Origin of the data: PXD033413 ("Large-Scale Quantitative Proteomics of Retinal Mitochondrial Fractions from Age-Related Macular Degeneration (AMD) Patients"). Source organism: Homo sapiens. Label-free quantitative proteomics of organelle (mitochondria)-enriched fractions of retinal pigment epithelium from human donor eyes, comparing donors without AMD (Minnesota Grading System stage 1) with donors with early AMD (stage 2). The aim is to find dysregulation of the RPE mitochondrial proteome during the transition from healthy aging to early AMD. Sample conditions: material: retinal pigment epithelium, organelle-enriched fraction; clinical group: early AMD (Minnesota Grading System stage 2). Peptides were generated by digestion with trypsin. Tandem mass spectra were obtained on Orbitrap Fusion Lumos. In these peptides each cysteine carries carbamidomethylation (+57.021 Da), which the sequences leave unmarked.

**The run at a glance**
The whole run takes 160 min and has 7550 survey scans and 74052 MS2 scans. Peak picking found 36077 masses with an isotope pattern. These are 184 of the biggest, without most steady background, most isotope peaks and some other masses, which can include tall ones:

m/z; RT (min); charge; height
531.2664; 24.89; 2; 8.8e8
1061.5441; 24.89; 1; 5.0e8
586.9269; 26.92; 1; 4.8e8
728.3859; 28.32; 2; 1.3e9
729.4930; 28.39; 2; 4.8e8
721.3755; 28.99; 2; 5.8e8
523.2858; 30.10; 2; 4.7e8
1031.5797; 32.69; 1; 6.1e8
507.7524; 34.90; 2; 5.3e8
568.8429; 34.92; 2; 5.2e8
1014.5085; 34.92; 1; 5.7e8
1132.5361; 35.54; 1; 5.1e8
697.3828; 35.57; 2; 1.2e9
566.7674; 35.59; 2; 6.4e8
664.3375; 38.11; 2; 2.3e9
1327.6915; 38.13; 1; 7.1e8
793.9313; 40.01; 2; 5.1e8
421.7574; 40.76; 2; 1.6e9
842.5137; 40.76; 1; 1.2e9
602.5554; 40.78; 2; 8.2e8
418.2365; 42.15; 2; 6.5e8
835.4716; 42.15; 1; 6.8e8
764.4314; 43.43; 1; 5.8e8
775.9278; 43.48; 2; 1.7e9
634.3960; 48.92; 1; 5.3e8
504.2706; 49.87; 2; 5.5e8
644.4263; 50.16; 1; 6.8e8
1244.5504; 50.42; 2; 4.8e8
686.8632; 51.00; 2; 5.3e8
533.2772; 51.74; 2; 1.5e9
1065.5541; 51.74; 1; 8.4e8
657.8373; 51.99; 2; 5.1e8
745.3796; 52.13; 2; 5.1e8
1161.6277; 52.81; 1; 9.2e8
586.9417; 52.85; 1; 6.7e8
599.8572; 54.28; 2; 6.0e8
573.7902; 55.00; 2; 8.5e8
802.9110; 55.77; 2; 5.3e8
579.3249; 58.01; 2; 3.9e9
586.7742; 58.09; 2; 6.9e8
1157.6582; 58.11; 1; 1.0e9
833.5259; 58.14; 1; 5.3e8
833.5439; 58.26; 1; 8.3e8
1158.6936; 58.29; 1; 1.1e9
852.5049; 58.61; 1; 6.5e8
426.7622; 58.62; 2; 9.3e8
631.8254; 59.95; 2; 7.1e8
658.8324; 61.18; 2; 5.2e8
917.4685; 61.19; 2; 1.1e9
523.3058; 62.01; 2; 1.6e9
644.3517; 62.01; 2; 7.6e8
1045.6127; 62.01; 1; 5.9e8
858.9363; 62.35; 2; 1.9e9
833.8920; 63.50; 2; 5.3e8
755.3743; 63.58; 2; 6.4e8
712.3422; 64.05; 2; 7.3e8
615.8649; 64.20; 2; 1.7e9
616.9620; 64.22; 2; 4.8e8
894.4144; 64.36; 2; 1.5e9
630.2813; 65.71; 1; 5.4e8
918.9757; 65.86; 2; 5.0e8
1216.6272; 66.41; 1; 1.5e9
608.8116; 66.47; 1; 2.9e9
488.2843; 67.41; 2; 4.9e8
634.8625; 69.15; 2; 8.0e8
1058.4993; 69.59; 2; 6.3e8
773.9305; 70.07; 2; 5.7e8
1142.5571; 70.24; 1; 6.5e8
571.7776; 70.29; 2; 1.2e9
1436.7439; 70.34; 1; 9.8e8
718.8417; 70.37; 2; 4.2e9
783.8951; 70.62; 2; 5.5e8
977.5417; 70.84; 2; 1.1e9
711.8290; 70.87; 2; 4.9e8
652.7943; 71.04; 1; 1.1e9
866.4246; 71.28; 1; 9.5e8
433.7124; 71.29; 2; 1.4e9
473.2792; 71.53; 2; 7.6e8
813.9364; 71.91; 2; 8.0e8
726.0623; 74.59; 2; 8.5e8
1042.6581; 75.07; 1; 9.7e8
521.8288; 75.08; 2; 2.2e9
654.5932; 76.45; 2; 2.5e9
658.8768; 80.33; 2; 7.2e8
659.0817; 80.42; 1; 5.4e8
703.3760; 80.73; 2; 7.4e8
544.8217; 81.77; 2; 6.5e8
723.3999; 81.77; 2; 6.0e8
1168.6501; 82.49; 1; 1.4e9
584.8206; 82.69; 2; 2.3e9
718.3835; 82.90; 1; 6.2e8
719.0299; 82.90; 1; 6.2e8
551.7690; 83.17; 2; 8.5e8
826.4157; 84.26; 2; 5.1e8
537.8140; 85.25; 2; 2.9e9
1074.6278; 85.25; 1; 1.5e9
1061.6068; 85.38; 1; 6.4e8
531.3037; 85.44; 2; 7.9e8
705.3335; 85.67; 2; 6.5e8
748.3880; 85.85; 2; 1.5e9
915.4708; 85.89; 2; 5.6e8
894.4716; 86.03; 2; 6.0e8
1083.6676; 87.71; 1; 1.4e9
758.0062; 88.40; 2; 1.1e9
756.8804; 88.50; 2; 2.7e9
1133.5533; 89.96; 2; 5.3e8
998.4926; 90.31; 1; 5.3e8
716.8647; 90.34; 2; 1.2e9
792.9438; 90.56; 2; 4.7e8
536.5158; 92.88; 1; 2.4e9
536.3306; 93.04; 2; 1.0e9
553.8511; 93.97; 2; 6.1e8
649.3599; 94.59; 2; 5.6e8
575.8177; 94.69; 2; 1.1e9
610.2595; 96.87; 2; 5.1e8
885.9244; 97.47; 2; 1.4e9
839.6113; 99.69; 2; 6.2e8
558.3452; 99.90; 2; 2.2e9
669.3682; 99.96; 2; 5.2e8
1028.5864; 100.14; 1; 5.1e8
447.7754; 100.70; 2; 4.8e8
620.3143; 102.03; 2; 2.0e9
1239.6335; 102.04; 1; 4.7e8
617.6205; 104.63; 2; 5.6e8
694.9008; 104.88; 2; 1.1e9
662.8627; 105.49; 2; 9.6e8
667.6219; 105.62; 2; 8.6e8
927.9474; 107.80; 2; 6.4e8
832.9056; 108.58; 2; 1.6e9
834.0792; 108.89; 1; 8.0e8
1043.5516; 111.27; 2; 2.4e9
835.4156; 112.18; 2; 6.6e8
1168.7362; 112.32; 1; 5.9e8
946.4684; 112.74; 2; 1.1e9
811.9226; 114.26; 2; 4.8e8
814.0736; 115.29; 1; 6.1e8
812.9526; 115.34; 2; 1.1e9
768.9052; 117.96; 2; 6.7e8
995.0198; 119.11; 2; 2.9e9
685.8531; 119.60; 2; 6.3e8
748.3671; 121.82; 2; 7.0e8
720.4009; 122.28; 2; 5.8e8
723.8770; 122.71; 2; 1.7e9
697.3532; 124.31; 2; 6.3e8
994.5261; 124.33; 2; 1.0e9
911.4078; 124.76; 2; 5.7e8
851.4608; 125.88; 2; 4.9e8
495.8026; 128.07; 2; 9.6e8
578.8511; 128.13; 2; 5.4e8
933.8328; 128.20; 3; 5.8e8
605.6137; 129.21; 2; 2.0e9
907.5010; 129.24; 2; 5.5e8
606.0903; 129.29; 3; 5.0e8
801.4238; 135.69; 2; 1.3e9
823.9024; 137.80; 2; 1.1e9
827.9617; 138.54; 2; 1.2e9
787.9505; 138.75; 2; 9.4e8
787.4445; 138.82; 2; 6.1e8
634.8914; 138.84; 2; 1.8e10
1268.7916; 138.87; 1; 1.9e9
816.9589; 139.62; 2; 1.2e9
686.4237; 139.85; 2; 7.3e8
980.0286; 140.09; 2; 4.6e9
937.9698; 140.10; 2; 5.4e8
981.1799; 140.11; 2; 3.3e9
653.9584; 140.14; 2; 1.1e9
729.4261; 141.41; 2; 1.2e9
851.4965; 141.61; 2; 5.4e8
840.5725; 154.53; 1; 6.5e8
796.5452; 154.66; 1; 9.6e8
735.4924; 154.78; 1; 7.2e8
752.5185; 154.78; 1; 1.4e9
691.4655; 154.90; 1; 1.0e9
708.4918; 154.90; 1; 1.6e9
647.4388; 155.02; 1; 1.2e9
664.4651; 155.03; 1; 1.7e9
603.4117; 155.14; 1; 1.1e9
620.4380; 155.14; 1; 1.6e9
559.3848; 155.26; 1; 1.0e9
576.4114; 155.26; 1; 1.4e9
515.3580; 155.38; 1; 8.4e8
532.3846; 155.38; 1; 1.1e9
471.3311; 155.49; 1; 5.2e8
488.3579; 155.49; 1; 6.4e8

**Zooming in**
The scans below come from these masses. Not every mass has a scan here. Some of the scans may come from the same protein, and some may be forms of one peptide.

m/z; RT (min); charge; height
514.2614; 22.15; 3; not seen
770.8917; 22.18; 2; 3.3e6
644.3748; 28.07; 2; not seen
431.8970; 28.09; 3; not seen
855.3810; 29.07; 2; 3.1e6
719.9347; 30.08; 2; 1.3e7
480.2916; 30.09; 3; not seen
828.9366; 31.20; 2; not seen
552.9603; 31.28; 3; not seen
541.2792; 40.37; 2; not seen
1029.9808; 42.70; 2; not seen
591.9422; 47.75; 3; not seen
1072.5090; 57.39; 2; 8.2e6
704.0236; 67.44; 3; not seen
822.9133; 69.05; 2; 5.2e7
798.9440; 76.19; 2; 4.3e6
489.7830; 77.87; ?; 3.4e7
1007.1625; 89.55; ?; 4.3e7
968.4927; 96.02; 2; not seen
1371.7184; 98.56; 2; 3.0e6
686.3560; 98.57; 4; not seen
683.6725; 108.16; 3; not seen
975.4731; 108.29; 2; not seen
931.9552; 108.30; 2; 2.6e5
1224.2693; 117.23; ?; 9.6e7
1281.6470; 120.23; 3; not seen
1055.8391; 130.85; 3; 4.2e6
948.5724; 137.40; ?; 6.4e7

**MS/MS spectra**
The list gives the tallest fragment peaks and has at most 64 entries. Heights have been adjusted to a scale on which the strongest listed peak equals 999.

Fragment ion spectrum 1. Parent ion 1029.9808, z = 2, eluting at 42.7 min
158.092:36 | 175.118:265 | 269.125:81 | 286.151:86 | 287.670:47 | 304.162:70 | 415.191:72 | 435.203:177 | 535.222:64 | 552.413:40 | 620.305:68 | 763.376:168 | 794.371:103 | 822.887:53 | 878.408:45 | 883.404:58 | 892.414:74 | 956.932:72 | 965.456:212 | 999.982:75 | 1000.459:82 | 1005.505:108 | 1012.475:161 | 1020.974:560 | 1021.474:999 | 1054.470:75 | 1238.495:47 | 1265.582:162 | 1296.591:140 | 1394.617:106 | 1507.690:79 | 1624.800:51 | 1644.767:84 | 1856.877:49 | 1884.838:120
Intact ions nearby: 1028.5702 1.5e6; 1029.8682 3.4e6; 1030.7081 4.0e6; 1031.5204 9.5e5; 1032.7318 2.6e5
Suggested sequence: EREHLEMELEKAEMER
Confidence in the match: secure, 99%
Also possible: none
Source protein: Kinectin (KTN1, Q86UP2)
Annotated peaks: y1-NH3 = 158.092, y1 = 175.118, b2-NH3 = 269.125, b2 = 286.151, y2 = 304.162, b3 = 415.191, y3 = 435.203, b4-NH3 = 535.222, y6 = 763.376, b6 = 794.371, y13++ = 822.887, b14++ = 878.408, y7 = 892.414, y15-NH3++ = 956.932, y15++ = 965.456, y8 = 1005.505, parent-H2O++ = 1020.974, parent-NH3++ = 1021.474, b8 = 1054.470, y10 = 1265.582, b10 = 1296.591, y11 = 1394.617, y12 = 1507.690, y13 = 1644.767, b15 = 1884.838

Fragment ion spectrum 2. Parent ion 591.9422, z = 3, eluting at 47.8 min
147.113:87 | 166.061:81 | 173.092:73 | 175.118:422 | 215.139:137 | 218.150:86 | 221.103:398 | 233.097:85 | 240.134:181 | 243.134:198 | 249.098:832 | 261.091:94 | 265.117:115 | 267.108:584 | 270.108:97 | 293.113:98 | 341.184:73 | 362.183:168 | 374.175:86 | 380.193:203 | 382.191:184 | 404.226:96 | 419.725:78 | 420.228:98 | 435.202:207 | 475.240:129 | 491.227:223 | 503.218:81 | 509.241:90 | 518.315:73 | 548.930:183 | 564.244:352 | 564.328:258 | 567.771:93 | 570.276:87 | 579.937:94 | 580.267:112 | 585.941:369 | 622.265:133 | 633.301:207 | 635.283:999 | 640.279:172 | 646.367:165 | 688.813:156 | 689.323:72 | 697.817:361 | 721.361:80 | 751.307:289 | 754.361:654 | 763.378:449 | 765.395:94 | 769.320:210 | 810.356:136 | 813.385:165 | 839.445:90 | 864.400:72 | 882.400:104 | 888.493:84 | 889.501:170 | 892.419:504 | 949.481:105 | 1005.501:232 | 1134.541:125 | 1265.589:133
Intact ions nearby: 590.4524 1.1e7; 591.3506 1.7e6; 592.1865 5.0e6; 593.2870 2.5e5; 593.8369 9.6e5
Relative to scan 1, this peptide measures about 285.14 Da lighter. The peaks in common include that scan's y1, y3, y6, y7, y8 and y10. Moved by the same mass: that scan's b6 to 509.241 (b4 here), b8 to 769.320 (b6 here).
Suggested sequence: EHLEMELEKAEMER
Confidence in the match: secure, 99%
Also possible: none
Source protein: Kinectin (KTN1, Q86UP2)
Annotated peaks: y1 = 175.118, internal LE-CO = 215.139, internal EM-CO = 233.097, internal LE = 243.134, b2-H2O = 249.098, internal EM = 261.091, b2 = 267.108, b3-H2O = 362.183, internal LEM = 374.175, b3 = 380.193, y6++ = 382.191, y3 = 435.202, b4-H2O = 491.227, internal LEME = 503.218, b4 = 509.241, y13+++ = 548.930, y4 = 564.244, y9++ = 567.771, b9++ = 570.276, parent-H2O+++ = 585.941, b5-H2O = 622.265, y10++ = 633.301, y5 = 635.283, b5 = 640.279, y11-H2O++ = 688.813, y11++ = 697.817, b6-H2O = 751.307, y12++ = 754.361, y6 = 763.378, b6 = 769.320, b7-H2O = 864.400, b7 = 882.400, y7 = 892.419, y8 = 1005.501, y9 = 1134.541, y10 = 1265.589

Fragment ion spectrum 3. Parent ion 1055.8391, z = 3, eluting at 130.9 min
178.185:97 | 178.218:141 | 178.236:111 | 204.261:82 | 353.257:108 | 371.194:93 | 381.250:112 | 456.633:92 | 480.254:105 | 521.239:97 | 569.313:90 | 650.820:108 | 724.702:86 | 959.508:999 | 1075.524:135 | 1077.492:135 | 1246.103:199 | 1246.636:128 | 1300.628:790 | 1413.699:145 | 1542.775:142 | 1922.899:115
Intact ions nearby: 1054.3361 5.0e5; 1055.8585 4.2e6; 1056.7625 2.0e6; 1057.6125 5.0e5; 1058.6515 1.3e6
Suggested sequence: LSSTADTPMLAGVSEYELPEDPKWEFPR
Confidence in the match: uncertain, 60%
Also possible: none
Source protein: Fibroblast growth factor receptor 2 (FGFR2, P21802), if the peptide is right
Annotated peaks: b4-H2O = 371.194, y7++ = 480.254, internal PMLAGV = 569.313, y10++ = 650.820, y7 = 959.508, y10 = 1300.628, y11 = 1413.699, y12 = 1542.775

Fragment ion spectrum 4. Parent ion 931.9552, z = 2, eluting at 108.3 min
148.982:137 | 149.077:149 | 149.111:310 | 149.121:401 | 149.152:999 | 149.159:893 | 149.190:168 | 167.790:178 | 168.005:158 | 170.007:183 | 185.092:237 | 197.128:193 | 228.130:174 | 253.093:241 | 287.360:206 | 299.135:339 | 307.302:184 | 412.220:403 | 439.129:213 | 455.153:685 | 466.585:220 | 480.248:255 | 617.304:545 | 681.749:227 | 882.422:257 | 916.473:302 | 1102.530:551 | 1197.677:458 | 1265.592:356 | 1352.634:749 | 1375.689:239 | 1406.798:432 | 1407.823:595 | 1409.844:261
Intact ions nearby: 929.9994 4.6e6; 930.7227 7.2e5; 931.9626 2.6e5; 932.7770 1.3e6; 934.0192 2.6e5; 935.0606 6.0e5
Suggested sequence: VPSNLSYGEWLHGFEK
Confidence in the match: secure, 99%
Also possible: none
Source protein: Kinectin (KTN1, Q86UP2)
Annotated peaks: b2 = 197.128, internal PSN = 299.135, internal PSNL = 412.220, y4 = 480.248, y5 = 617.304, y15++ = 882.422, y7 = 916.473, y9 = 1102.530, y10 = 1265.592, y11 = 1352.634

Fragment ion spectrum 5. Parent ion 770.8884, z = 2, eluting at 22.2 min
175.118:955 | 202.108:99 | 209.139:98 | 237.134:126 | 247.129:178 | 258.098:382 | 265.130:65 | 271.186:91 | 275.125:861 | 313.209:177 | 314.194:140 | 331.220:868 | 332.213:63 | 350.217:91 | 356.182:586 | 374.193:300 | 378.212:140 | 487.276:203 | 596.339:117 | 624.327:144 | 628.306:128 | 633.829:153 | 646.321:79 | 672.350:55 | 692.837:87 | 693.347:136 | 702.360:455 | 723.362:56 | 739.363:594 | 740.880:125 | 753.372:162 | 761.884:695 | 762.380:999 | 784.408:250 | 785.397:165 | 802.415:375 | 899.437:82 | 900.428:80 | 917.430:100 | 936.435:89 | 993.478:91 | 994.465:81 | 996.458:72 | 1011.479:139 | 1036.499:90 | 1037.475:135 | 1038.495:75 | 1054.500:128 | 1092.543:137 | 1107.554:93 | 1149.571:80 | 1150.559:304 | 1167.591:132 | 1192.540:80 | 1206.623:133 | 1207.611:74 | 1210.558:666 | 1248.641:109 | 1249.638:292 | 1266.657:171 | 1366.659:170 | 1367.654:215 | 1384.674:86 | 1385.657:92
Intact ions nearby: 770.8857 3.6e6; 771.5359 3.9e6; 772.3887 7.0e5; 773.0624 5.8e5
Suggested sequence: HHVLHDQEVDRR
Confidence in the match: secure, 99%
Also possible: none
Source protein: 2-oxoglutarate dehydrogenase-like, mitochondrial (OGDHL, Q9ULD0)
Annotated peaks: y1 = 175.118, internal HV-CO = 209.139, internal HV = 237.134, a2 = 247.129, b2 = 275.125, y2-H2O = 313.209, y2-NH3 = 314.194, y2 = 331.220, internal HVL = 350.217, b3-H2O = 356.182, b3 = 374.193, b4 = 487.276, y10++ = 633.829, y11-H2O++ = 693.347, y11++ = 702.360, b6 = 739.363, parent-H2O++ = 761.884, parent-NH3++ = 762.380, y6-H2O = 784.408, y6 = 802.415, y7-H2O = 899.437, b8 = 996.458, y8-H2O = 1036.499, y8-NH3 = 1037.475, y8 = 1054.500, y9-H2O = 1149.571, y9-NH3 = 1150.559, y9 = 1167.591, b10-H2O = 1192.540, b10 = 1210.558, y10-H2O = 1248.641, y10 = 1266.657, b11 = 1366.659, b11 iso1 = 1367.654

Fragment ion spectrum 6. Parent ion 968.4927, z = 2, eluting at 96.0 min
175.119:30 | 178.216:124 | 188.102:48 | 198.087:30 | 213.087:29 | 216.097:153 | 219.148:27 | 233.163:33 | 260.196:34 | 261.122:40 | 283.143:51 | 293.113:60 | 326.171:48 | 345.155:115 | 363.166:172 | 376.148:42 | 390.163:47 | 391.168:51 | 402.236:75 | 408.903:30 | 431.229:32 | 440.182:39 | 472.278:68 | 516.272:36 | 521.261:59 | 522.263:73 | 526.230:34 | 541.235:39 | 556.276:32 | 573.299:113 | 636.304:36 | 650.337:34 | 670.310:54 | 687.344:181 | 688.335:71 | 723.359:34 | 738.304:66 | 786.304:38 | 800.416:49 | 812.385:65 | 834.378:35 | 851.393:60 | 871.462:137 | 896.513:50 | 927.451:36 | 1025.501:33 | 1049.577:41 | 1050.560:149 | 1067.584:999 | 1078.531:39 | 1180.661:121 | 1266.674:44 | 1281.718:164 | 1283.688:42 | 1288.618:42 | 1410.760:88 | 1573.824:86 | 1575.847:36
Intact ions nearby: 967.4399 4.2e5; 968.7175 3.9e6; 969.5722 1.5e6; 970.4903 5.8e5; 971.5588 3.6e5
Suggested sequence: NTFYETLPVAINGNGPTK
Confidence in the match: secure, 99%
Also possible: none
Source protein: Procollagen-lysine,2-oxoglutarate 5-dioxygenase 2 (PLOD2, O00469)
Annotated peaks: a2 = 188.102, b2-H2O = 198.087, b2 = 216.097, internal YE = 293.113, b3-H2O = 345.155, b3 = 363.166, y4 = 402.236, internal FYE = 440.182, y5 = 516.272, b4 = 526.230, y6-NH3 = 556.276, y6 = 573.299, y7-NH3 = 670.310, y7 = 687.344, b6-H2O = 738.304, b7-H2O = 851.393, y9 = 871.462, y11-H2O = 1049.577, y11-NH3 = 1050.560, y11 = 1067.584, y12 = 1180.661, y13 = 1281.718, y14 = 1410.760, y15 = 1573.824

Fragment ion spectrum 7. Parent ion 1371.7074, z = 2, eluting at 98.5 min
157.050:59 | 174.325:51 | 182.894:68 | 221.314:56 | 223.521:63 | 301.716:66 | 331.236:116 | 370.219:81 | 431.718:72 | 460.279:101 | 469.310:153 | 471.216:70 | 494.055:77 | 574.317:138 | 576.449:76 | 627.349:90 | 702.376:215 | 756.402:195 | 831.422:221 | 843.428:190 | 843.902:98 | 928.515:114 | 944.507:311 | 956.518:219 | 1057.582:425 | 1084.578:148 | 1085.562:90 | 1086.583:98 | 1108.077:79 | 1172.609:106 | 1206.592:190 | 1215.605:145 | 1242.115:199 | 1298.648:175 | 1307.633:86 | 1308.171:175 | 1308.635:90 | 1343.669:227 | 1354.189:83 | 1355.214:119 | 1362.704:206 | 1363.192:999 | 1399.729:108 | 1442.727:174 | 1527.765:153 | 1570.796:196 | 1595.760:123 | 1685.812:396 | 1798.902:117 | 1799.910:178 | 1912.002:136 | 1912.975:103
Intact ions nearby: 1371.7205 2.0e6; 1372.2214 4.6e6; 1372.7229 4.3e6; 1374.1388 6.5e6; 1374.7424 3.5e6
Suggested sequence: RVNKEESLQMQVQDILEQNEALK
Confidence in the match: secure, 99%
Also possible: none
Source protein: Kinectin (KTN1, Q86UP2)
Annotated peaks: y3 = 331.236, b3 = 370.219, y4 = 460.279, internal QVQD = 471.216, y5 = 574.317, b5 = 627.349, y6 = 702.376, b6 = 756.402, y7 = 831.422, b7 = 843.428, a8 = 928.515, y8 = 944.507, b8 = 956.518, y9 = 1057.582, b9 = 1084.578, y10 = 1172.609, b20++ = 1206.592, b10 = 1215.605, b21++ = 1242.115, b22++ = 1298.648, b11 = 1343.669, parent-H2O++ = 1362.704, parent-NH3++ = 1363.192, y12 = 1399.729, b12 = 1442.727, b13 = 1570.796, b14 = 1685.812, b15 = 1798.902, b15 iso1 = 1799.910, b16 = 1912.002

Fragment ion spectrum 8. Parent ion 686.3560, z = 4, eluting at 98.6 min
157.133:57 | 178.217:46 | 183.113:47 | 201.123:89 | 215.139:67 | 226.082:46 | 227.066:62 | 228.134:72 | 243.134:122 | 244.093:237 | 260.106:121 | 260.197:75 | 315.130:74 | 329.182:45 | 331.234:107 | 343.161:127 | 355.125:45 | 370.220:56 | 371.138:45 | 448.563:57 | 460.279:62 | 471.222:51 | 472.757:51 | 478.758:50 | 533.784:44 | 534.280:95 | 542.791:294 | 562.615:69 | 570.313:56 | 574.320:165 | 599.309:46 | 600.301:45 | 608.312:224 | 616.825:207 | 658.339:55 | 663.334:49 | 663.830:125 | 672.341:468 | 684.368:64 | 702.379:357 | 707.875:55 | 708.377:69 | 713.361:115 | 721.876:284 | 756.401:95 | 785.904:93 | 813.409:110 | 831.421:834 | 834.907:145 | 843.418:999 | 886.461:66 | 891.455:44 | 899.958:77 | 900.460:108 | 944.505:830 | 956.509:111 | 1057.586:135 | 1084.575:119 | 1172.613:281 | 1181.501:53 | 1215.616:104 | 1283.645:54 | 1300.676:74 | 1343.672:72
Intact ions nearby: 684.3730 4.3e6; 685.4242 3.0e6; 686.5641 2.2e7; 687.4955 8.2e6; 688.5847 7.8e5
Same neutral mass as scan 7, at another charge and at about the same time. The peaks in common include that scan's y3, y4, y5, y6, y7, y8, y9 and y10.
Suggested sequence: RVNKEESLQMQVQDILEQNEALK
Confidence in the match: secure, 99%
Also possible: none
Source protein: Kinectin (KTN1, Q86UP2)
Annotated peaks: internal SL-H2O = 183.113, internal SL = 201.123, internal LE-CO = 215.139, internal QV = 228.134, internal LE = 243.134, internal QD = 244.093, internal QM = 260.106, y2 = 260.197, internal NEA = 315.130, internal SLQ = 329.182, y3 = 331.234, internal VQD = 343.161, b3 = 370.220, b11+++ = 448.563, y4 = 460.279, internal QVQD = 471.222, y8++ = 472.757, b8++ = 478.758, b9-H2O++ = 533.784, b9-NH3++ = 534.280, b9++ = 542.791, b14+++ = 562.615, y5 = 574.320, b10-H2O++ = 599.309, b10++ = 608.312, b11-H2O++ = 663.334, b11-NH3++ = 663.830, b11++ = 672.341, y6-H2O = 684.368, y6 = 702.379, b12-NH3++ = 713.361, b12++ = 721.876, b6 = 756.401, b13++ = 785.904, y7-H2O = 813.409, y7 = 831.421, b14-NH3++ = 834.907, b15-NH3++ = 891.455, b15++ = 899.958, b15++ iso1 = 900.460, y8 = 944.505, b8 = 956.509, y9 = 1057.586, b9 = 1084.575, y10 = 1172.613, b10 = 1215.616, y11-NH3 = 1283.645, y11 = 1300.676, b11 = 1343.672

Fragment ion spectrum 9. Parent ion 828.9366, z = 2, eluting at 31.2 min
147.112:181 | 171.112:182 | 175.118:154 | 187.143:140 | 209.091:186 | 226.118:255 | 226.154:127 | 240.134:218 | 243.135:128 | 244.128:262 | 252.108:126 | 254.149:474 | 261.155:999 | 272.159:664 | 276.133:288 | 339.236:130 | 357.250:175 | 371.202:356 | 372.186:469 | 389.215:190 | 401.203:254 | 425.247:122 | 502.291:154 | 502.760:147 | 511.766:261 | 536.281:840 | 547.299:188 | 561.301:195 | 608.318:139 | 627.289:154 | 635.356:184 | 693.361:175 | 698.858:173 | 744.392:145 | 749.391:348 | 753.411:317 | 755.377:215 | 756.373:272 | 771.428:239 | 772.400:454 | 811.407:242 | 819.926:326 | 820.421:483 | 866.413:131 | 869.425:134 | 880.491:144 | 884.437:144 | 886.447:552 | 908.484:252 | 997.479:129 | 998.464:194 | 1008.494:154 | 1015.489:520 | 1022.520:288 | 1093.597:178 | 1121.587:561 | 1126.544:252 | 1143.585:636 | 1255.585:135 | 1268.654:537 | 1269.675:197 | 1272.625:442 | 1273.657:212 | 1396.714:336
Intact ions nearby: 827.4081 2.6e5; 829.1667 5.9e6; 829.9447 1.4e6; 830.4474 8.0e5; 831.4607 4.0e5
Suggested sequence: IGTLEKEHNVFQNK
Confidence in the match: secure, 99%
Also possible: none
Source protein: Kinectin (KTN1, Q86UP2)
Annotated peaks: y1 = 147.112, b2 = 171.112, internal LE = 243.135, y2-NH3 = 244.128, internal HN = 252.108, b3-H2O = 254.149, y2 = 261.155, b3 = 272.159, internal FQ = 276.133, y3-H2O = 371.202, y3-NH3 = 372.186, y3 = 389.215, internal GTLE = 401.203, b9-H2O++ = 502.760, b9++ = 511.766, y4 = 536.281, b10++ = 561.301, y5 = 635.356, y11++ = 693.361, b12++ = 698.858, y6 = 749.391, b7-H2O = 753.411, b7 = 771.428, y13++ = 772.400, parent-H2O++ = 819.926, parent-NH3++ = 820.421, y7-NH3 = 869.425, a8 = 880.491, y7 = 886.447, b8 = 908.484, y8-H2O = 997.479, y8-NH3 = 998.464, y8 = 1015.489, b9 = 1022.520, a10 = 1093.597, b10 = 1121.587, y9-NH3 = 1126.544, y9 = 1143.585, y10-NH3 = 1255.585, b11 = 1268.654, y10 = 1272.625, b12 = 1396.714

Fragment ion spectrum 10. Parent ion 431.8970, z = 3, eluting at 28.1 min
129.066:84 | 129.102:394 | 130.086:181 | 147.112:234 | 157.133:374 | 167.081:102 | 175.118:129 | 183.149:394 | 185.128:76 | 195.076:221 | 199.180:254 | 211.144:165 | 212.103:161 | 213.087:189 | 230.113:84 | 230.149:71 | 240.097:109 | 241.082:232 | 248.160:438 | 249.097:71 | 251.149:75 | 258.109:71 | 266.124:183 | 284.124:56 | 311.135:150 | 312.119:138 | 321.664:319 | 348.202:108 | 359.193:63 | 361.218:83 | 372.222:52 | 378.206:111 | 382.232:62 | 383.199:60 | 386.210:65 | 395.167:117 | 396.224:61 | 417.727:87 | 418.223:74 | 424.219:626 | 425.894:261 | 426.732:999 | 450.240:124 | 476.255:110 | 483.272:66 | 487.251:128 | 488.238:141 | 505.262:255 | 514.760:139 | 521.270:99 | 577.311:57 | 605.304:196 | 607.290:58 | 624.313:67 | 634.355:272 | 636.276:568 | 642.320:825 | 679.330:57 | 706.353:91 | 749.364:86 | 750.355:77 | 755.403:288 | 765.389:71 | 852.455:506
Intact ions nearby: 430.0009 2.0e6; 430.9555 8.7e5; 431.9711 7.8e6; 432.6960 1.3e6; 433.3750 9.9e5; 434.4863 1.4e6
Suggested sequence: QEALPLHQETK
Confidence in the match: secure, 99%
Also possible: none
Source protein: Kinectin (KTN1, Q86UP2)
Annotated peaks: y1-H2O = 129.102, y1-NH3 = 130.086, y1 = 147.112, internal AL-CO = 157.133, internal LP-CO = 183.149, internal AL = 185.128, internal LP = 211.144, a2 = 230.113, y2-H2O = 230.149, b2-H2O = 240.097, b2-NH3 = 241.082, y2 = 248.160, internal LH = 251.149, b2 = 258.109, internal HQ = 266.124, b3-H2O = 311.135, b3-NH3 = 312.119, y5++ = 321.664, internal PLH = 348.202, y3-H2O = 359.193, y6++ = 378.206, b7-H2O++ = 386.210, internal HQE = 395.167, y7-H2O++ = 417.727, y7-NH3++ = 418.223, b4-H2O = 424.219, parent-H2O+++ = 425.894, y7++ = 426.732, b8-H2O++ = 450.240, y8++ = 483.272, y4-H2O = 487.251, y4-NH3 = 488.238, y4 = 505.262, b9-H2O++ = 514.760, b5-H2O = 521.270, internal PLHQE = 605.304, y5-H2O = 624.313, b6-H2O = 634.355, y5 = 642.320, internal PLHQET = 706.353, y6 = 755.403, y7 = 852.455

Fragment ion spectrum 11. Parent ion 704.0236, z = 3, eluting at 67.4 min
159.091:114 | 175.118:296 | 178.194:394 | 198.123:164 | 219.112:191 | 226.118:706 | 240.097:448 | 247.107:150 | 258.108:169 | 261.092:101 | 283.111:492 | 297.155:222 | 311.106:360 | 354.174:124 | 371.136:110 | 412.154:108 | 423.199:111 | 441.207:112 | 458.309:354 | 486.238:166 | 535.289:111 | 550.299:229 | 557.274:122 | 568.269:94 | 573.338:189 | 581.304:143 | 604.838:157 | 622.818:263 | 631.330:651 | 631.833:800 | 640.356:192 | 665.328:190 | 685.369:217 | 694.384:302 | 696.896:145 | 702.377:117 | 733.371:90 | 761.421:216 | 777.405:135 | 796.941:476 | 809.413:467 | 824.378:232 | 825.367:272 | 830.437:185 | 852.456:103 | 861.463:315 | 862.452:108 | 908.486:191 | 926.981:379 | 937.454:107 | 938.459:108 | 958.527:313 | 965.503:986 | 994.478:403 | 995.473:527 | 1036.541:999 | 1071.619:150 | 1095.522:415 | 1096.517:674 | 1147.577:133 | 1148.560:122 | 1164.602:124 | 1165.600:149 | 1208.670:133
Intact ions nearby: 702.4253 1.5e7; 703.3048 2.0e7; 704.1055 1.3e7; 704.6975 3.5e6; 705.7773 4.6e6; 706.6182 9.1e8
Suggested sequence: EQMEAEIAHLKQEN(deam)GILR
Confidence in the match: secure, 99%
Also possible: none
Source protein: Kinectin (KTN1, Q86UP2)
Annotated peaks: y1 = 175.118, b2-H2O = 240.097, b2 = 258.108, b3-H2O = 371.136, y4 = 458.309, y5 = 573.338, y10++ = 604.838, y11++ = 640.356, y12++ = 696.896, y6 = 702.377, y13++ = 761.421, y14++ = 796.941, y7 = 830.437, y15-H2O++ = 852.456, y15++ = 861.463, y16++ = 926.981, y8 = 958.527, y9 = 1071.619, y10 = 1208.670

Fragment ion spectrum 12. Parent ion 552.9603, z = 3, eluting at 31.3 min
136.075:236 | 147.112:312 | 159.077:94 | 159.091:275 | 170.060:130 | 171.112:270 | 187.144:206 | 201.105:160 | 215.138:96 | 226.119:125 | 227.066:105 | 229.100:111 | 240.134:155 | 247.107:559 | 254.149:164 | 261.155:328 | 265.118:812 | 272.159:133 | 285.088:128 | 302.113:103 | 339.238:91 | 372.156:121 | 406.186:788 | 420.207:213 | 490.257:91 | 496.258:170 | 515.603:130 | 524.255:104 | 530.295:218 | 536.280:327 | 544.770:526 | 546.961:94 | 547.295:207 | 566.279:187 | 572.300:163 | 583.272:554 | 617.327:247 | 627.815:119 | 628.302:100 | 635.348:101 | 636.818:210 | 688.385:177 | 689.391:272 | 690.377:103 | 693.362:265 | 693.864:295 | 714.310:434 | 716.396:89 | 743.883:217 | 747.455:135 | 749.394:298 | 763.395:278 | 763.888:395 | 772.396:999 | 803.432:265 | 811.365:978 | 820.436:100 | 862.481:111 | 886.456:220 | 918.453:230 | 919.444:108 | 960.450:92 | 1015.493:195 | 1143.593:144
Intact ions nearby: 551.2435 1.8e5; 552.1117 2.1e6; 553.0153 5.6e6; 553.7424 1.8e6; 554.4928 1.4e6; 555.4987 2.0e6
Same neutral mass as scan 9, at another charge and at about the same time. The peaks in common include that scan's y4, y5, y6, y7, y8, y9, y11++ and y13++.
Suggested sequence: IGTLEKEHNVFQNK
Confidence in the match: secure, 99%
Also possible: none
Source protein: Kinectin (KTN1, Q86UP2)
Annotated peaks: y1 = 147.112, b2 = 171.112, b3-H2O = 254.149, y2 = 261.155, b3 = 272.159, y12+++ = 496.258, y4 = 536.280, parent-H2O+++ = 546.961, y9++ = 572.300, y10-H2O++ = 627.815, y10-NH3++ = 628.302, y5 = 635.348, y10++ = 636.818, y11++ = 693.362, y11++ iso1 = 693.864, y12++ = 743.883, y6 = 749.394, y13-H2O++ = 763.395, y13-NH3++ = 763.888, y13++ = 772.396, y7 = 886.456, y8 = 1015.493, y9 = 1143.593

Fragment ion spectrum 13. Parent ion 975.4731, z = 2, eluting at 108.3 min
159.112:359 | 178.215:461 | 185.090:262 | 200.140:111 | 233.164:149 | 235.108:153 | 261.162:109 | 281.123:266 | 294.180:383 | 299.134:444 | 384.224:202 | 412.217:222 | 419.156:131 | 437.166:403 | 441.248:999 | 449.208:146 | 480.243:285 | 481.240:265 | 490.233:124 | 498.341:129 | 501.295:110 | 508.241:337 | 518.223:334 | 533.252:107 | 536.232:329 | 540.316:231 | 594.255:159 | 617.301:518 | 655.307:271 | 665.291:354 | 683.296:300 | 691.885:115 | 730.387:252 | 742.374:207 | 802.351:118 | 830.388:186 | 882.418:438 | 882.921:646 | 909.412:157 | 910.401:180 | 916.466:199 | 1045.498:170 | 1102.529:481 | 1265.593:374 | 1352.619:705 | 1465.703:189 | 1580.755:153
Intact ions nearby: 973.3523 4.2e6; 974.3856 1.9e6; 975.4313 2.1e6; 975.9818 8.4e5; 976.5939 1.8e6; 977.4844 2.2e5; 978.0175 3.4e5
Against scan 4, this peptide measures about 87.04 Da heavier. Recurring here: scan 4's y4, y5, y7, y9, y10, y11 and y15++.
Suggested sequence: SVPSNLSYGEWLHGFEK
Confidence in the match: secure, 98%
Also possible: none
Source protein: Kinectin (KTN1, Q86UP2)
Annotated peaks: a2 = 159.112, internal PSN-H2O = 281.123, internal PSN = 299.134, internal PSNL = 412.217, internal SYGE = 437.166, y4 = 480.243, y5 = 617.301, y6 = 730.387, y15++ = 882.418, y15++ iso1 = 882.921, y7 = 916.466, y8 = 1045.498, y9 = 1102.529, y10 = 1265.593, y11 = 1352.619, y12 = 1465.703

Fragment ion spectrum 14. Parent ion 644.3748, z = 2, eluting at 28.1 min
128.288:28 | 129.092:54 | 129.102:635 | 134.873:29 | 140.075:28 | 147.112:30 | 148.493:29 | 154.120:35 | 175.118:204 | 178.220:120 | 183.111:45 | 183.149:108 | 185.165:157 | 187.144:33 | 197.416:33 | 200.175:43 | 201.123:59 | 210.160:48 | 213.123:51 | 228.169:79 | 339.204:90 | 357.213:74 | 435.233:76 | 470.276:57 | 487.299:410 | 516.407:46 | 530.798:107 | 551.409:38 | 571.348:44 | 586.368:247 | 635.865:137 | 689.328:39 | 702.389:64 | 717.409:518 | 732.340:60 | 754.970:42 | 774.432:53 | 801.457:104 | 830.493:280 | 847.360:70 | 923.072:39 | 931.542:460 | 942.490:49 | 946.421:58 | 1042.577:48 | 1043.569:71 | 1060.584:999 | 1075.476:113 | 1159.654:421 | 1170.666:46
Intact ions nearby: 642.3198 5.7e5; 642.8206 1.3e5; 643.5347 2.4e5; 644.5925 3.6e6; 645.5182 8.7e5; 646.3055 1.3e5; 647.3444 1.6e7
Suggested sequence: KVETLMVPSKR
Confidence in the match: secure, 99%
Also possible: none
Source protein: Kinectin (KTN1, Q86UP2)
Annotated peaks: y1 = 175.118, a2 = 200.175, b2-H2O = 210.160, b2 = 228.169, b3-H2O = 339.204, b3 = 357.213, y4-NH3 = 470.276, y4 = 487.299, y9++ = 530.798, b5 = 571.348, y5 = 586.368, parent-NH3++ = 635.865, b6 = 702.389, y6 = 717.409, b7 = 801.457, y7 = 830.493, y8 = 931.542, y9-H2O = 1042.577, y9 = 1060.584, y10 = 1159.654

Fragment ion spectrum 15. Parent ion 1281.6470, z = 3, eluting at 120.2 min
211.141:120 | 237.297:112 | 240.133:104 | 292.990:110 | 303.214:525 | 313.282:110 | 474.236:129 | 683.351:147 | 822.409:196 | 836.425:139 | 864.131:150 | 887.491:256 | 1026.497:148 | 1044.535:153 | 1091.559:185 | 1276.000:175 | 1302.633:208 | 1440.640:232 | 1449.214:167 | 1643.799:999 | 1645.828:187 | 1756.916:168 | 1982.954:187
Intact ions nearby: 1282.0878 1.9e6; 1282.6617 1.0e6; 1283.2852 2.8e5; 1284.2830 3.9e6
Suggested sequence: QKTENVFVDEPLIHATTYIPLMDNADSSPVVDKR
Confidence in the match: uncertain, 60%
Also possible: none
Source protein: Kinectin (KTN1, Q86UP2), if the peptide is right
Annotated peaks: b2-NH3 = 240.133, y2 = 303.214, y15++ = 822.409, y8 = 887.491, b19-H2O++ = 1091.559, y12 = 1302.633, y26++ = 1449.214, y15 = 1643.799, y16 = 1756.916

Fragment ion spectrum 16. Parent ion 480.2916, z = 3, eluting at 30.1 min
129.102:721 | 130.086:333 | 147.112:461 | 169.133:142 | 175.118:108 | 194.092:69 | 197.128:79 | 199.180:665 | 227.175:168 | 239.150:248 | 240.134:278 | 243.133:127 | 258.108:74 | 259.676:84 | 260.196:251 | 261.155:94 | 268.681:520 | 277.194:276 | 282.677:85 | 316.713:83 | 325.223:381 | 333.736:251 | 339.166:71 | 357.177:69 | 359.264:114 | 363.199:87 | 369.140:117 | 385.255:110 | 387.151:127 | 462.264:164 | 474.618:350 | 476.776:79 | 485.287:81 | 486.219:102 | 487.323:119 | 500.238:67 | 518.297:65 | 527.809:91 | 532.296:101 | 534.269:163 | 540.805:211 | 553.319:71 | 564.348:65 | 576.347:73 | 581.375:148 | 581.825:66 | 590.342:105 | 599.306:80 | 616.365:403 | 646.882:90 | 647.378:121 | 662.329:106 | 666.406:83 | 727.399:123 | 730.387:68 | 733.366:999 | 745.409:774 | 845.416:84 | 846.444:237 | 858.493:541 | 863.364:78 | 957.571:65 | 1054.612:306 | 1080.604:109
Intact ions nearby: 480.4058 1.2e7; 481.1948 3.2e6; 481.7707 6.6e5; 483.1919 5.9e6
Suggested sequence: KQKPVLEEQVIK
Confidence in the match: secure, 99%
Also possible: none
Source protein: Kinectin (KTN1, Q86UP2)
Annotated peaks: y1-H2O = 129.102, y1-NH3 = 130.086, y1 = 147.112, internal PV-CO = 169.133, internal PV = 197.128, b2-H2O = 239.150, b2-NH3 = 240.134, internal LE = 243.133, internal EQ = 258.108, y2 = 260.196, b5-NH3++ = 282.677, internal KPV = 325.223, internal EQV-H2O = 339.166, internal EQV = 357.177, y3 = 359.264, internal EEQ-H2O = 369.140, b3 = 385.255, internal EEQ = 387.151, parent-NH3+++ = 474.618, b8++ = 476.776, internal EEQV = 486.219, y4 = 487.323, internal LEEQ = 500.238, y9++ = 527.809, b9-NH3++ = 532.296, b9++ = 540.805, b5-NH3 = 564.348, b5 = 581.375, b10-NH3++ = 581.825, b10++ = 590.342, y5 = 616.365, b11++ = 646.882, y11-NH3++ = 647.378, y6-H2O = 727.399, y6 = 745.409, y7 = 858.493, y9 = 1054.612, b9 = 1080.604
Looks chimeric with: IIAQCLNK (2+, m/z 480.27): b2 = 227.175, y2 = 261.155, y4 = 534.269, y5 = 662.329, y6 = 733.366, y7 = 846.444

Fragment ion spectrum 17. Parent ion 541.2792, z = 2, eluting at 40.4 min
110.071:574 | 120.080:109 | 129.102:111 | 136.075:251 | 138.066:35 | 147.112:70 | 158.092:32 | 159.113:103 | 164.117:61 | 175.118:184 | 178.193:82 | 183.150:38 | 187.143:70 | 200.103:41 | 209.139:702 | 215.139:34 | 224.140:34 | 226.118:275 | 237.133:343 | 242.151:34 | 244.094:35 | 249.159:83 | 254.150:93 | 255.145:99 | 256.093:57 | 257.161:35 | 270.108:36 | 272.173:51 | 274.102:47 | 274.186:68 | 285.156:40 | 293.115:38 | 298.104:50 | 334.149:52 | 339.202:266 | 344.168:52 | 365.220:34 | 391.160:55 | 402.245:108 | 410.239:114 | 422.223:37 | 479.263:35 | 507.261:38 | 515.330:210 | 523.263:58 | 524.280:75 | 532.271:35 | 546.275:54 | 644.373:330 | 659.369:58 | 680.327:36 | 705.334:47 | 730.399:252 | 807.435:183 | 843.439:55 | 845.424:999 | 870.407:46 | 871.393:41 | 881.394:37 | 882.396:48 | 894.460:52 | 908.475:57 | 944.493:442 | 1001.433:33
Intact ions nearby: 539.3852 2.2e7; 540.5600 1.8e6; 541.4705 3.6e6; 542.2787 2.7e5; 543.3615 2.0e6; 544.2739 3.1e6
Suggested sequence: HVDALNAWR
Confidence in the match: secure, 99%
Also possible: none
Source protein: Protein O-mannosyl-transferase TMTC4 (TMTC4, Q5T4D3)
Annotated peaks: H immonium = 110.071, y1-NH3 = 158.092, y1 = 175.118, a2 = 209.139, b2 = 237.133, b3-H2O = 334.149, y2-NH3 = 344.168, parent-H2O++ = 532.271, y4 = 546.275, y5 = 659.369, y6 = 730.399, y7 = 845.424, y8 = 944.493
Looks chimeric with: GDTYELQVR (2+, m/z 540.77): b3 = 274.102, y2 = 274.186, y3 = 402.245, y4 = 515.330, y5 = 644.373, y6 = 807.435, y7 = 908.475

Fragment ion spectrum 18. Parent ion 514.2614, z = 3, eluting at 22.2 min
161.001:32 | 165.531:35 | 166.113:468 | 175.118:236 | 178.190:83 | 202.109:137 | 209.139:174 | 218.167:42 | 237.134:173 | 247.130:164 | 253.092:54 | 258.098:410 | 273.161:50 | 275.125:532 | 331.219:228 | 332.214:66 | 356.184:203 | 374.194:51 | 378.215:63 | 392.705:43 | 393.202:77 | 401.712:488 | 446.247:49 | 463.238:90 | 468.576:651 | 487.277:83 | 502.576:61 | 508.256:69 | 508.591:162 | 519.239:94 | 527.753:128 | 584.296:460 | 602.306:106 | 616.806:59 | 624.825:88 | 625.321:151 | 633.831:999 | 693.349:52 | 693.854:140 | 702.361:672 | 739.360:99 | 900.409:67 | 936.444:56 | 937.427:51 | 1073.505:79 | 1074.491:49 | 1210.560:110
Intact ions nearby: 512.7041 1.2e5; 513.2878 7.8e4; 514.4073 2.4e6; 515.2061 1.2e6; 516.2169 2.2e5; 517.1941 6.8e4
The same neutral mass as scan 5, in a different charge state and at about the same time. Shared peaks include that scan's b3, b4, b6, b10, y1, y2, y10++ and y11++.
Suggested sequence: HHVLHDQEVDRR
Confidence in the match: secure, 99%
Also possible: none
Source protein: 2-oxoglutarate dehydrogenase-like, mitochondrial (OGDHL, Q9ULD0)
Annotated peaks: y2++ = 166.113, y1 = 175.118, internal HV-CO = 209.139, internal HV = 237.134, a2 = 247.130, internal HD = 253.092, y4++ = 273.161, b2 = 275.125, y2 = 331.219, b3-H2O = 356.184, b3 = 374.194, y6-H2O++ = 392.705, y6-NH3++ = 393.202, y6++ = 401.712, y3 = 446.247, y11+++ = 468.576, b4 = 487.277, parent-H2O+++ = 508.256, parent-NH3+++ = 508.591, y8-NH3++ = 519.239, y8++ = 527.753, y9++ = 584.296, y10-H2O++ = 624.825, y10-NH3++ = 625.321, y10++ = 633.831, y11-H2O++ = 693.349, y11++ = 702.361, b6 = 739.360, y7-NH3 = 900.409, b10 = 1210.560

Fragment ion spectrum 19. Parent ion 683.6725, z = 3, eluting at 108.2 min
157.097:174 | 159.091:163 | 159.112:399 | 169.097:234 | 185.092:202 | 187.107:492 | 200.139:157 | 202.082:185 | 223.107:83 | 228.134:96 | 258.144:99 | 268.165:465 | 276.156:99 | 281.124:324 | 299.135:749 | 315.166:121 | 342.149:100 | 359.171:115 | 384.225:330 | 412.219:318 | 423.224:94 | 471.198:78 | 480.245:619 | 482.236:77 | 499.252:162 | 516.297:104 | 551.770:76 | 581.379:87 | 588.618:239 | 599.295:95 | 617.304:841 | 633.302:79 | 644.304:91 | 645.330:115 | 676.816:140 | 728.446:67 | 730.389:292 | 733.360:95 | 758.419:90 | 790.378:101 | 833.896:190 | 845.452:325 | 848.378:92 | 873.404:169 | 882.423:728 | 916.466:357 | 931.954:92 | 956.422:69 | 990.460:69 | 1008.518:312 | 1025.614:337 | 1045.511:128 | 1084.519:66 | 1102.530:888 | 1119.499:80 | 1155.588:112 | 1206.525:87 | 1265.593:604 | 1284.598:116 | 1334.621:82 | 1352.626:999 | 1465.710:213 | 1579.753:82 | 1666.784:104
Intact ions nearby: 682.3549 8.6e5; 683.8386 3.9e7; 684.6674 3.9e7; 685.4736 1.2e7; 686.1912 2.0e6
Against scan 13, the neutral mass is about 99.06 Da heavier. The peaks in common include that scan's y6, y7, y8, y9, y10, y11, y12 and y15++.
Suggested sequence: VSVPSNLSYGEWLHGFEK
Confidence in the match: secure, 99%
Also possible: none
Source protein: Kinectin (KTN1, Q86UP2)
Annotated peaks: internal PS-CO = 157.097, W immonium = 159.091, a2 = 159.112, b2-H2O = 169.097, internal PS = 185.092, b2 = 187.107, internal NL-CO = 200.139, internal SN = 202.082, internal NL = 228.134, y2-H2O = 258.144, b3-H2O = 268.165, y2 = 276.156, internal PSN-H2O = 281.124, internal PSN = 299.135, internal SNL = 315.166, internal PSNL = 412.219, y3 = 423.224, internal HGFE = 471.198, y4 = 480.245, internal PSNLS = 499.252, y9++ = 551.770, y15+++ = 588.618, y5-H2O = 599.295, y5 = 617.304, y10++ = 633.302, y11++ = 676.816, y6 = 730.389, y12++ = 733.360, y13++ = 790.378, y14++ = 833.896, y15++ = 882.423, y7 = 916.466, y16++ = 931.954, y8 = 1045.511, y9-H2O = 1084.519, y9 = 1102.530, y10 = 1265.593, y11-H2O = 1334.621, y11 = 1352.626, y12 = 1465.710, y13 = 1579.753, y14 = 1666.784
Looks chimeric with: NPFYSLEMPIR (2+, m/z 683.84): b3 = 359.171, y4 = 516.297, y6 = 758.419, y7 = 845.452, y8 = 1008.518, y9 = 1155.588

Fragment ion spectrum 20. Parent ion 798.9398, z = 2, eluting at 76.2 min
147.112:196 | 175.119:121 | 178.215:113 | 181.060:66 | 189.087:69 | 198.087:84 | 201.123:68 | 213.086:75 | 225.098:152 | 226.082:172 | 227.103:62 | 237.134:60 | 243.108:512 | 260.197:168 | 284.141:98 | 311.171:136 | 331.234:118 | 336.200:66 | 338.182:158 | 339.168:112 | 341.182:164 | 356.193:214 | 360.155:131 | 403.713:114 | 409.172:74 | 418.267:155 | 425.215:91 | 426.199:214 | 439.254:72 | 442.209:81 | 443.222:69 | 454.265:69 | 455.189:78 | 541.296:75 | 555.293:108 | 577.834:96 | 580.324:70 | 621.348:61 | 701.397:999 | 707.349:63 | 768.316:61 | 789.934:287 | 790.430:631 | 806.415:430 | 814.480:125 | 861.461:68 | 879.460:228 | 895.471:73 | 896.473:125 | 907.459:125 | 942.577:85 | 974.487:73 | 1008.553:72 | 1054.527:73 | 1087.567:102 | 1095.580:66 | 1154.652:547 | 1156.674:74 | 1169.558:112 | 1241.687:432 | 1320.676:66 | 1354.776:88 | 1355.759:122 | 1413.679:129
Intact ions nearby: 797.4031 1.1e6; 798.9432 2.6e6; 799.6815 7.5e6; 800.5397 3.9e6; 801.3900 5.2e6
Suggested sequence: QNISPDKIPWSALK
Confidence in the match: secure, 99%
Also possible: none
Source protein: Cytoplasmic dynein 1 heavy chain 1 (DYNC1H1, Q14204)
Annotated peaks: y1 = 147.112, internal IS = 201.123, internal PD = 213.086, b2-H2O = 225.098, b2-NH3 = 226.082, b2 = 243.108, y2 = 260.197, internal PW = 284.141, y3 = 331.234, b3-H2O = 338.182, b3-NH3 = 339.168, internal PDK = 341.182, b3 = 356.193, y4 = 418.267, b4-H2O = 425.215, b4-NH3 = 426.199, internal PWSA = 442.209, b4 = 443.222, internal PDKI = 454.265, internal PWSAL = 555.293, y10++ = 577.834, y11++ = 621.348, y6 = 701.397, parent-H2O++ = 789.934, parent-NH3++ = 790.430, y7 = 814.480, b8-NH3 = 879.460, b8 = 896.473, y8 = 942.577, y10 = 1154.652, y11 = 1241.687, y12 = 1354.776

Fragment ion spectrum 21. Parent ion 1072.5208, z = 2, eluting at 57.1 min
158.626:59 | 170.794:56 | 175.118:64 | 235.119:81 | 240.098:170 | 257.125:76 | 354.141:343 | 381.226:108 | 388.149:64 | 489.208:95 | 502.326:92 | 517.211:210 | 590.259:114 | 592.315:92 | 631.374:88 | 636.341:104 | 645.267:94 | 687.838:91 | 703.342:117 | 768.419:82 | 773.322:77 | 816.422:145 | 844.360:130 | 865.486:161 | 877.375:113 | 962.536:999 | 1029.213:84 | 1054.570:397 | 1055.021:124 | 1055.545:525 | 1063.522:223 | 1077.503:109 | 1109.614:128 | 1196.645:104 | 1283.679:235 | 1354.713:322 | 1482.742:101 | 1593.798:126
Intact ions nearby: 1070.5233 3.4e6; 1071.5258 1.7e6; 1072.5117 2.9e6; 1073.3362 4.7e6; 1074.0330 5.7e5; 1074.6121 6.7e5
Suggested sequence: QQNYQQASSFPPHEELLK
Confidence in the match: secure, 99%
Also possible: none
Source protein: Kinectin (KTN1, Q86UP2)
Annotated peaks: internal PH = 235.119, b2-NH3 = 240.098, b2 = 257.125, b3-NH3 = 354.141, y4 = 502.326, b4-NH3 = 517.211, internal PPHEE = 590.259, y5 = 631.374, b5-NH3 = 645.267, y6 = 768.419, b6-NH3 = 773.322, b7-NH3 = 844.360, y7 = 865.486, b15-H2O++ = 877.375, y8 = 962.536, parent-H2O++ = 1063.522, y9 = 1109.614, y10 = 1196.645, y11 = 1283.679, y12 = 1354.713, y13 = 1482.742, y14-NH3 = 1593.798

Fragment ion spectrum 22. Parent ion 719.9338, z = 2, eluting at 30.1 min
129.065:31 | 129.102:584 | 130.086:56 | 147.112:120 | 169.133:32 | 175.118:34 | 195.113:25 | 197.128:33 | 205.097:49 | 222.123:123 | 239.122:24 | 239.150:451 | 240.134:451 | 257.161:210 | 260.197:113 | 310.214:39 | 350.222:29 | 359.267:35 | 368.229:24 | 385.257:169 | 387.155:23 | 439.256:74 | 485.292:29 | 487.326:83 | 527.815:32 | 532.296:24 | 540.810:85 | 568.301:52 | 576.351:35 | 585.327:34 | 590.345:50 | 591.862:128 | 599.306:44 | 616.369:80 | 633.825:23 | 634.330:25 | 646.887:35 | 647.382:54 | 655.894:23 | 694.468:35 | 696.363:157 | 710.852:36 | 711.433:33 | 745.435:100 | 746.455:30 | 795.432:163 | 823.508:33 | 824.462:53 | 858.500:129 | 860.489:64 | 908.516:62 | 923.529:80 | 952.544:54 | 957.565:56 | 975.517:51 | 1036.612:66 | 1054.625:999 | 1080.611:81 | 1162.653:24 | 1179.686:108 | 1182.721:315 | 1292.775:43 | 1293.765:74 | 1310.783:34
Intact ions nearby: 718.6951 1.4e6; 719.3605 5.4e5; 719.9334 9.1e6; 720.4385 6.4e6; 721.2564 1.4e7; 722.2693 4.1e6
Same neutral mass as scan 16, at another charge and at about the same time. Recurring here: scan 16's y1, y2, y3, y4, y5, y7, y9 and y9++.
Suggested sequence: KQKPVLEEQVIK
Confidence in the match: secure, 99%
Also possible: none
Source protein: Kinectin (KTN1, Q86UP2)
Annotated peaks: y1-H2O = 129.102, y1-NH3 = 130.086, y1 = 147.112, internal PV-CO = 169.133, internal PV = 197.128, b2-H2O = 239.150, b2-NH3 = 240.134, b2 = 257.161, y2 = 260.197, internal PVL = 310.214, y3 = 359.267, b3-NH3 = 368.229, b3 = 385.257, internal EEQ = 387.155, internal PVLE = 439.256, y4 = 487.326, y9++ = 527.815, b9-NH3++ = 532.296, b9++ = 540.810, internal PVLEE = 568.301, b10++ = 590.345, y10++ = 591.862, y5 = 616.369, b11++ = 646.887, y11-NH3++ = 647.382, y11++ = 655.894, b6 = 694.468, internal PVLEEQ = 696.363, parent-NH3++ = 711.433, b7 = 823.508, y7 = 858.500, b8 = 952.544, y8 = 957.565, y9-H2O = 1036.612, y9 = 1054.625, b9 = 1080.611, b10-NH3 = 1162.653, b10 = 1179.686, y10 = 1182.721, b11 = 1292.775, y11-NH3 = 1293.765, y11 = 1310.783

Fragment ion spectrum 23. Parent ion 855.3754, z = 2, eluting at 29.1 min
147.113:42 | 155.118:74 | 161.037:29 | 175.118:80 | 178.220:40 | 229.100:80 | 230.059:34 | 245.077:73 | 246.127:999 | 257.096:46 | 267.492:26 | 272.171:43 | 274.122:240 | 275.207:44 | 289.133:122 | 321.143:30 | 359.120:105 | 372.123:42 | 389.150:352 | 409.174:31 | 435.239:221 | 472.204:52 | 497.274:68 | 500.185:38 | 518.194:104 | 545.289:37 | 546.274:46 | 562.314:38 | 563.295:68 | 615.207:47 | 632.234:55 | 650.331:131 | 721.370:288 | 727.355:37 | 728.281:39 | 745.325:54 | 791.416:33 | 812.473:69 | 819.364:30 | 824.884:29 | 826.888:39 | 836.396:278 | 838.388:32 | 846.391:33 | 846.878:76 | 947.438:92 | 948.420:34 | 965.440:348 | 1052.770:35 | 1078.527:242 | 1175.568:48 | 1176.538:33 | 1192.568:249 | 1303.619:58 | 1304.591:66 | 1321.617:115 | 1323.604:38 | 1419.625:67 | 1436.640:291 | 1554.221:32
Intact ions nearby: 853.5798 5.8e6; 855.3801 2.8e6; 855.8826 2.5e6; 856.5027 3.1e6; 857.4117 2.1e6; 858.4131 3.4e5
Suggested sequence: CLDENLEDASQCKK
Confidence in the match: secure, 99%
Also possible: none
Source protein: Cytochrome c oxidase assembly factor 6 homolog (COA6, Q5JTJ3)
Annotated peaks: y1 = 147.113, internal DE = 245.077, a2 = 246.127, b2 = 274.122, y2 = 275.207, internal CK = 289.133, internal DEN = 359.120, b3 = 389.150, y3 = 435.239, internal LDEN = 472.204, b4-H2O = 500.185, b4 = 518.194, y4-H2O = 545.289, y4-NH3 = 546.274, y4 = 563.295, b5-NH3 = 615.207, b5 = 632.234, y5 = 650.331, y6 = 721.370, b6 = 745.325, y7-NH3 = 819.364, y7 = 836.396, y8-H2O = 947.438, y8-NH3 = 948.420, y8 = 965.440, y9 = 1078.527, y10 = 1192.568, y11-NH3 = 1304.591, y11 = 1321.617, y12-NH3 = 1419.625, y12 = 1436.640

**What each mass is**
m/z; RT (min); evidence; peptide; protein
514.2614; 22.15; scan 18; HHVLHDQEVDRR; OGDHL
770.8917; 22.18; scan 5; HHVLHDQEVDRR; OGDHL
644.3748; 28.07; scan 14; KVETLMVPSKR; KTN1
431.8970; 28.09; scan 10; QEALPLHQETK; KTN1
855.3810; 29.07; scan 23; CLDENLEDASQCKK; COA6
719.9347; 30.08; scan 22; KQKPVLEEQVIK; KTN1
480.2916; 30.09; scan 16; KQKPVLEEQVIK; KTN1
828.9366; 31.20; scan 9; IGTLEKEHNVFQNK; KTN1
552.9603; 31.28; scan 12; IGTLEKEHNVFQNK; KTN1
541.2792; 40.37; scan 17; HVDALNAWR; TMTC4
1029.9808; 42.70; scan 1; EREHLEMELEKAEMER; KTN1
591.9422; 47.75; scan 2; EHLEMELEKAEMER; KTN1
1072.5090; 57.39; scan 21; QQNYQQASSFPPHEELLK; KTN1
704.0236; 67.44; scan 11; EQMEAEIAHLKQEN(deam)GILR; KTN1
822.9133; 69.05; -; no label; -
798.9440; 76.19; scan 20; QNISPDKIPWSALK; DYNC1H1
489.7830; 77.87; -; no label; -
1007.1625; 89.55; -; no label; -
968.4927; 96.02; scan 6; NTFYETLPVAINGNGPTK; PLOD2
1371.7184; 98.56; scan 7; RVNKEESLQMQVQDILEQNEALK; KTN1
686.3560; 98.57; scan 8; RVNKEESLQMQVQDILEQNEALK; KTN1
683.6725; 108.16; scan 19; VSVPSNLSYGEWLHGFEK; KTN1
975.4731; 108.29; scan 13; SVPSNLSYGEWLHGFEK; KTN1
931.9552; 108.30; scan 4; VPSNLSYGEWLHGFEK; KTN1
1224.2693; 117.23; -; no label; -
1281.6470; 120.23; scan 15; QKTENVFVDEPLIHATTYIPLMDNADSSPVVDKR (uncertain); KTN1, if the peptide is right
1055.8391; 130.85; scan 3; LSSTADTPMLAGVSEYELPEDPKWEFPR (uncertain); FGFR2, if the peptide is right
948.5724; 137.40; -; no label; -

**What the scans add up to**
- Scans 1, 2, 4, 7, 8, 9, 10, 11, 12, 13, 14, 16, 19, 21 and 22: 12 peptides of Kinectin (KTN1, Q86UP2). These scans cover residues 120-131, 180-201, 380-393, 413-430, 560-582, 982-999, 1083-1100 and 1205-1220 of its 1357 residues. Scan 15 may belong here too.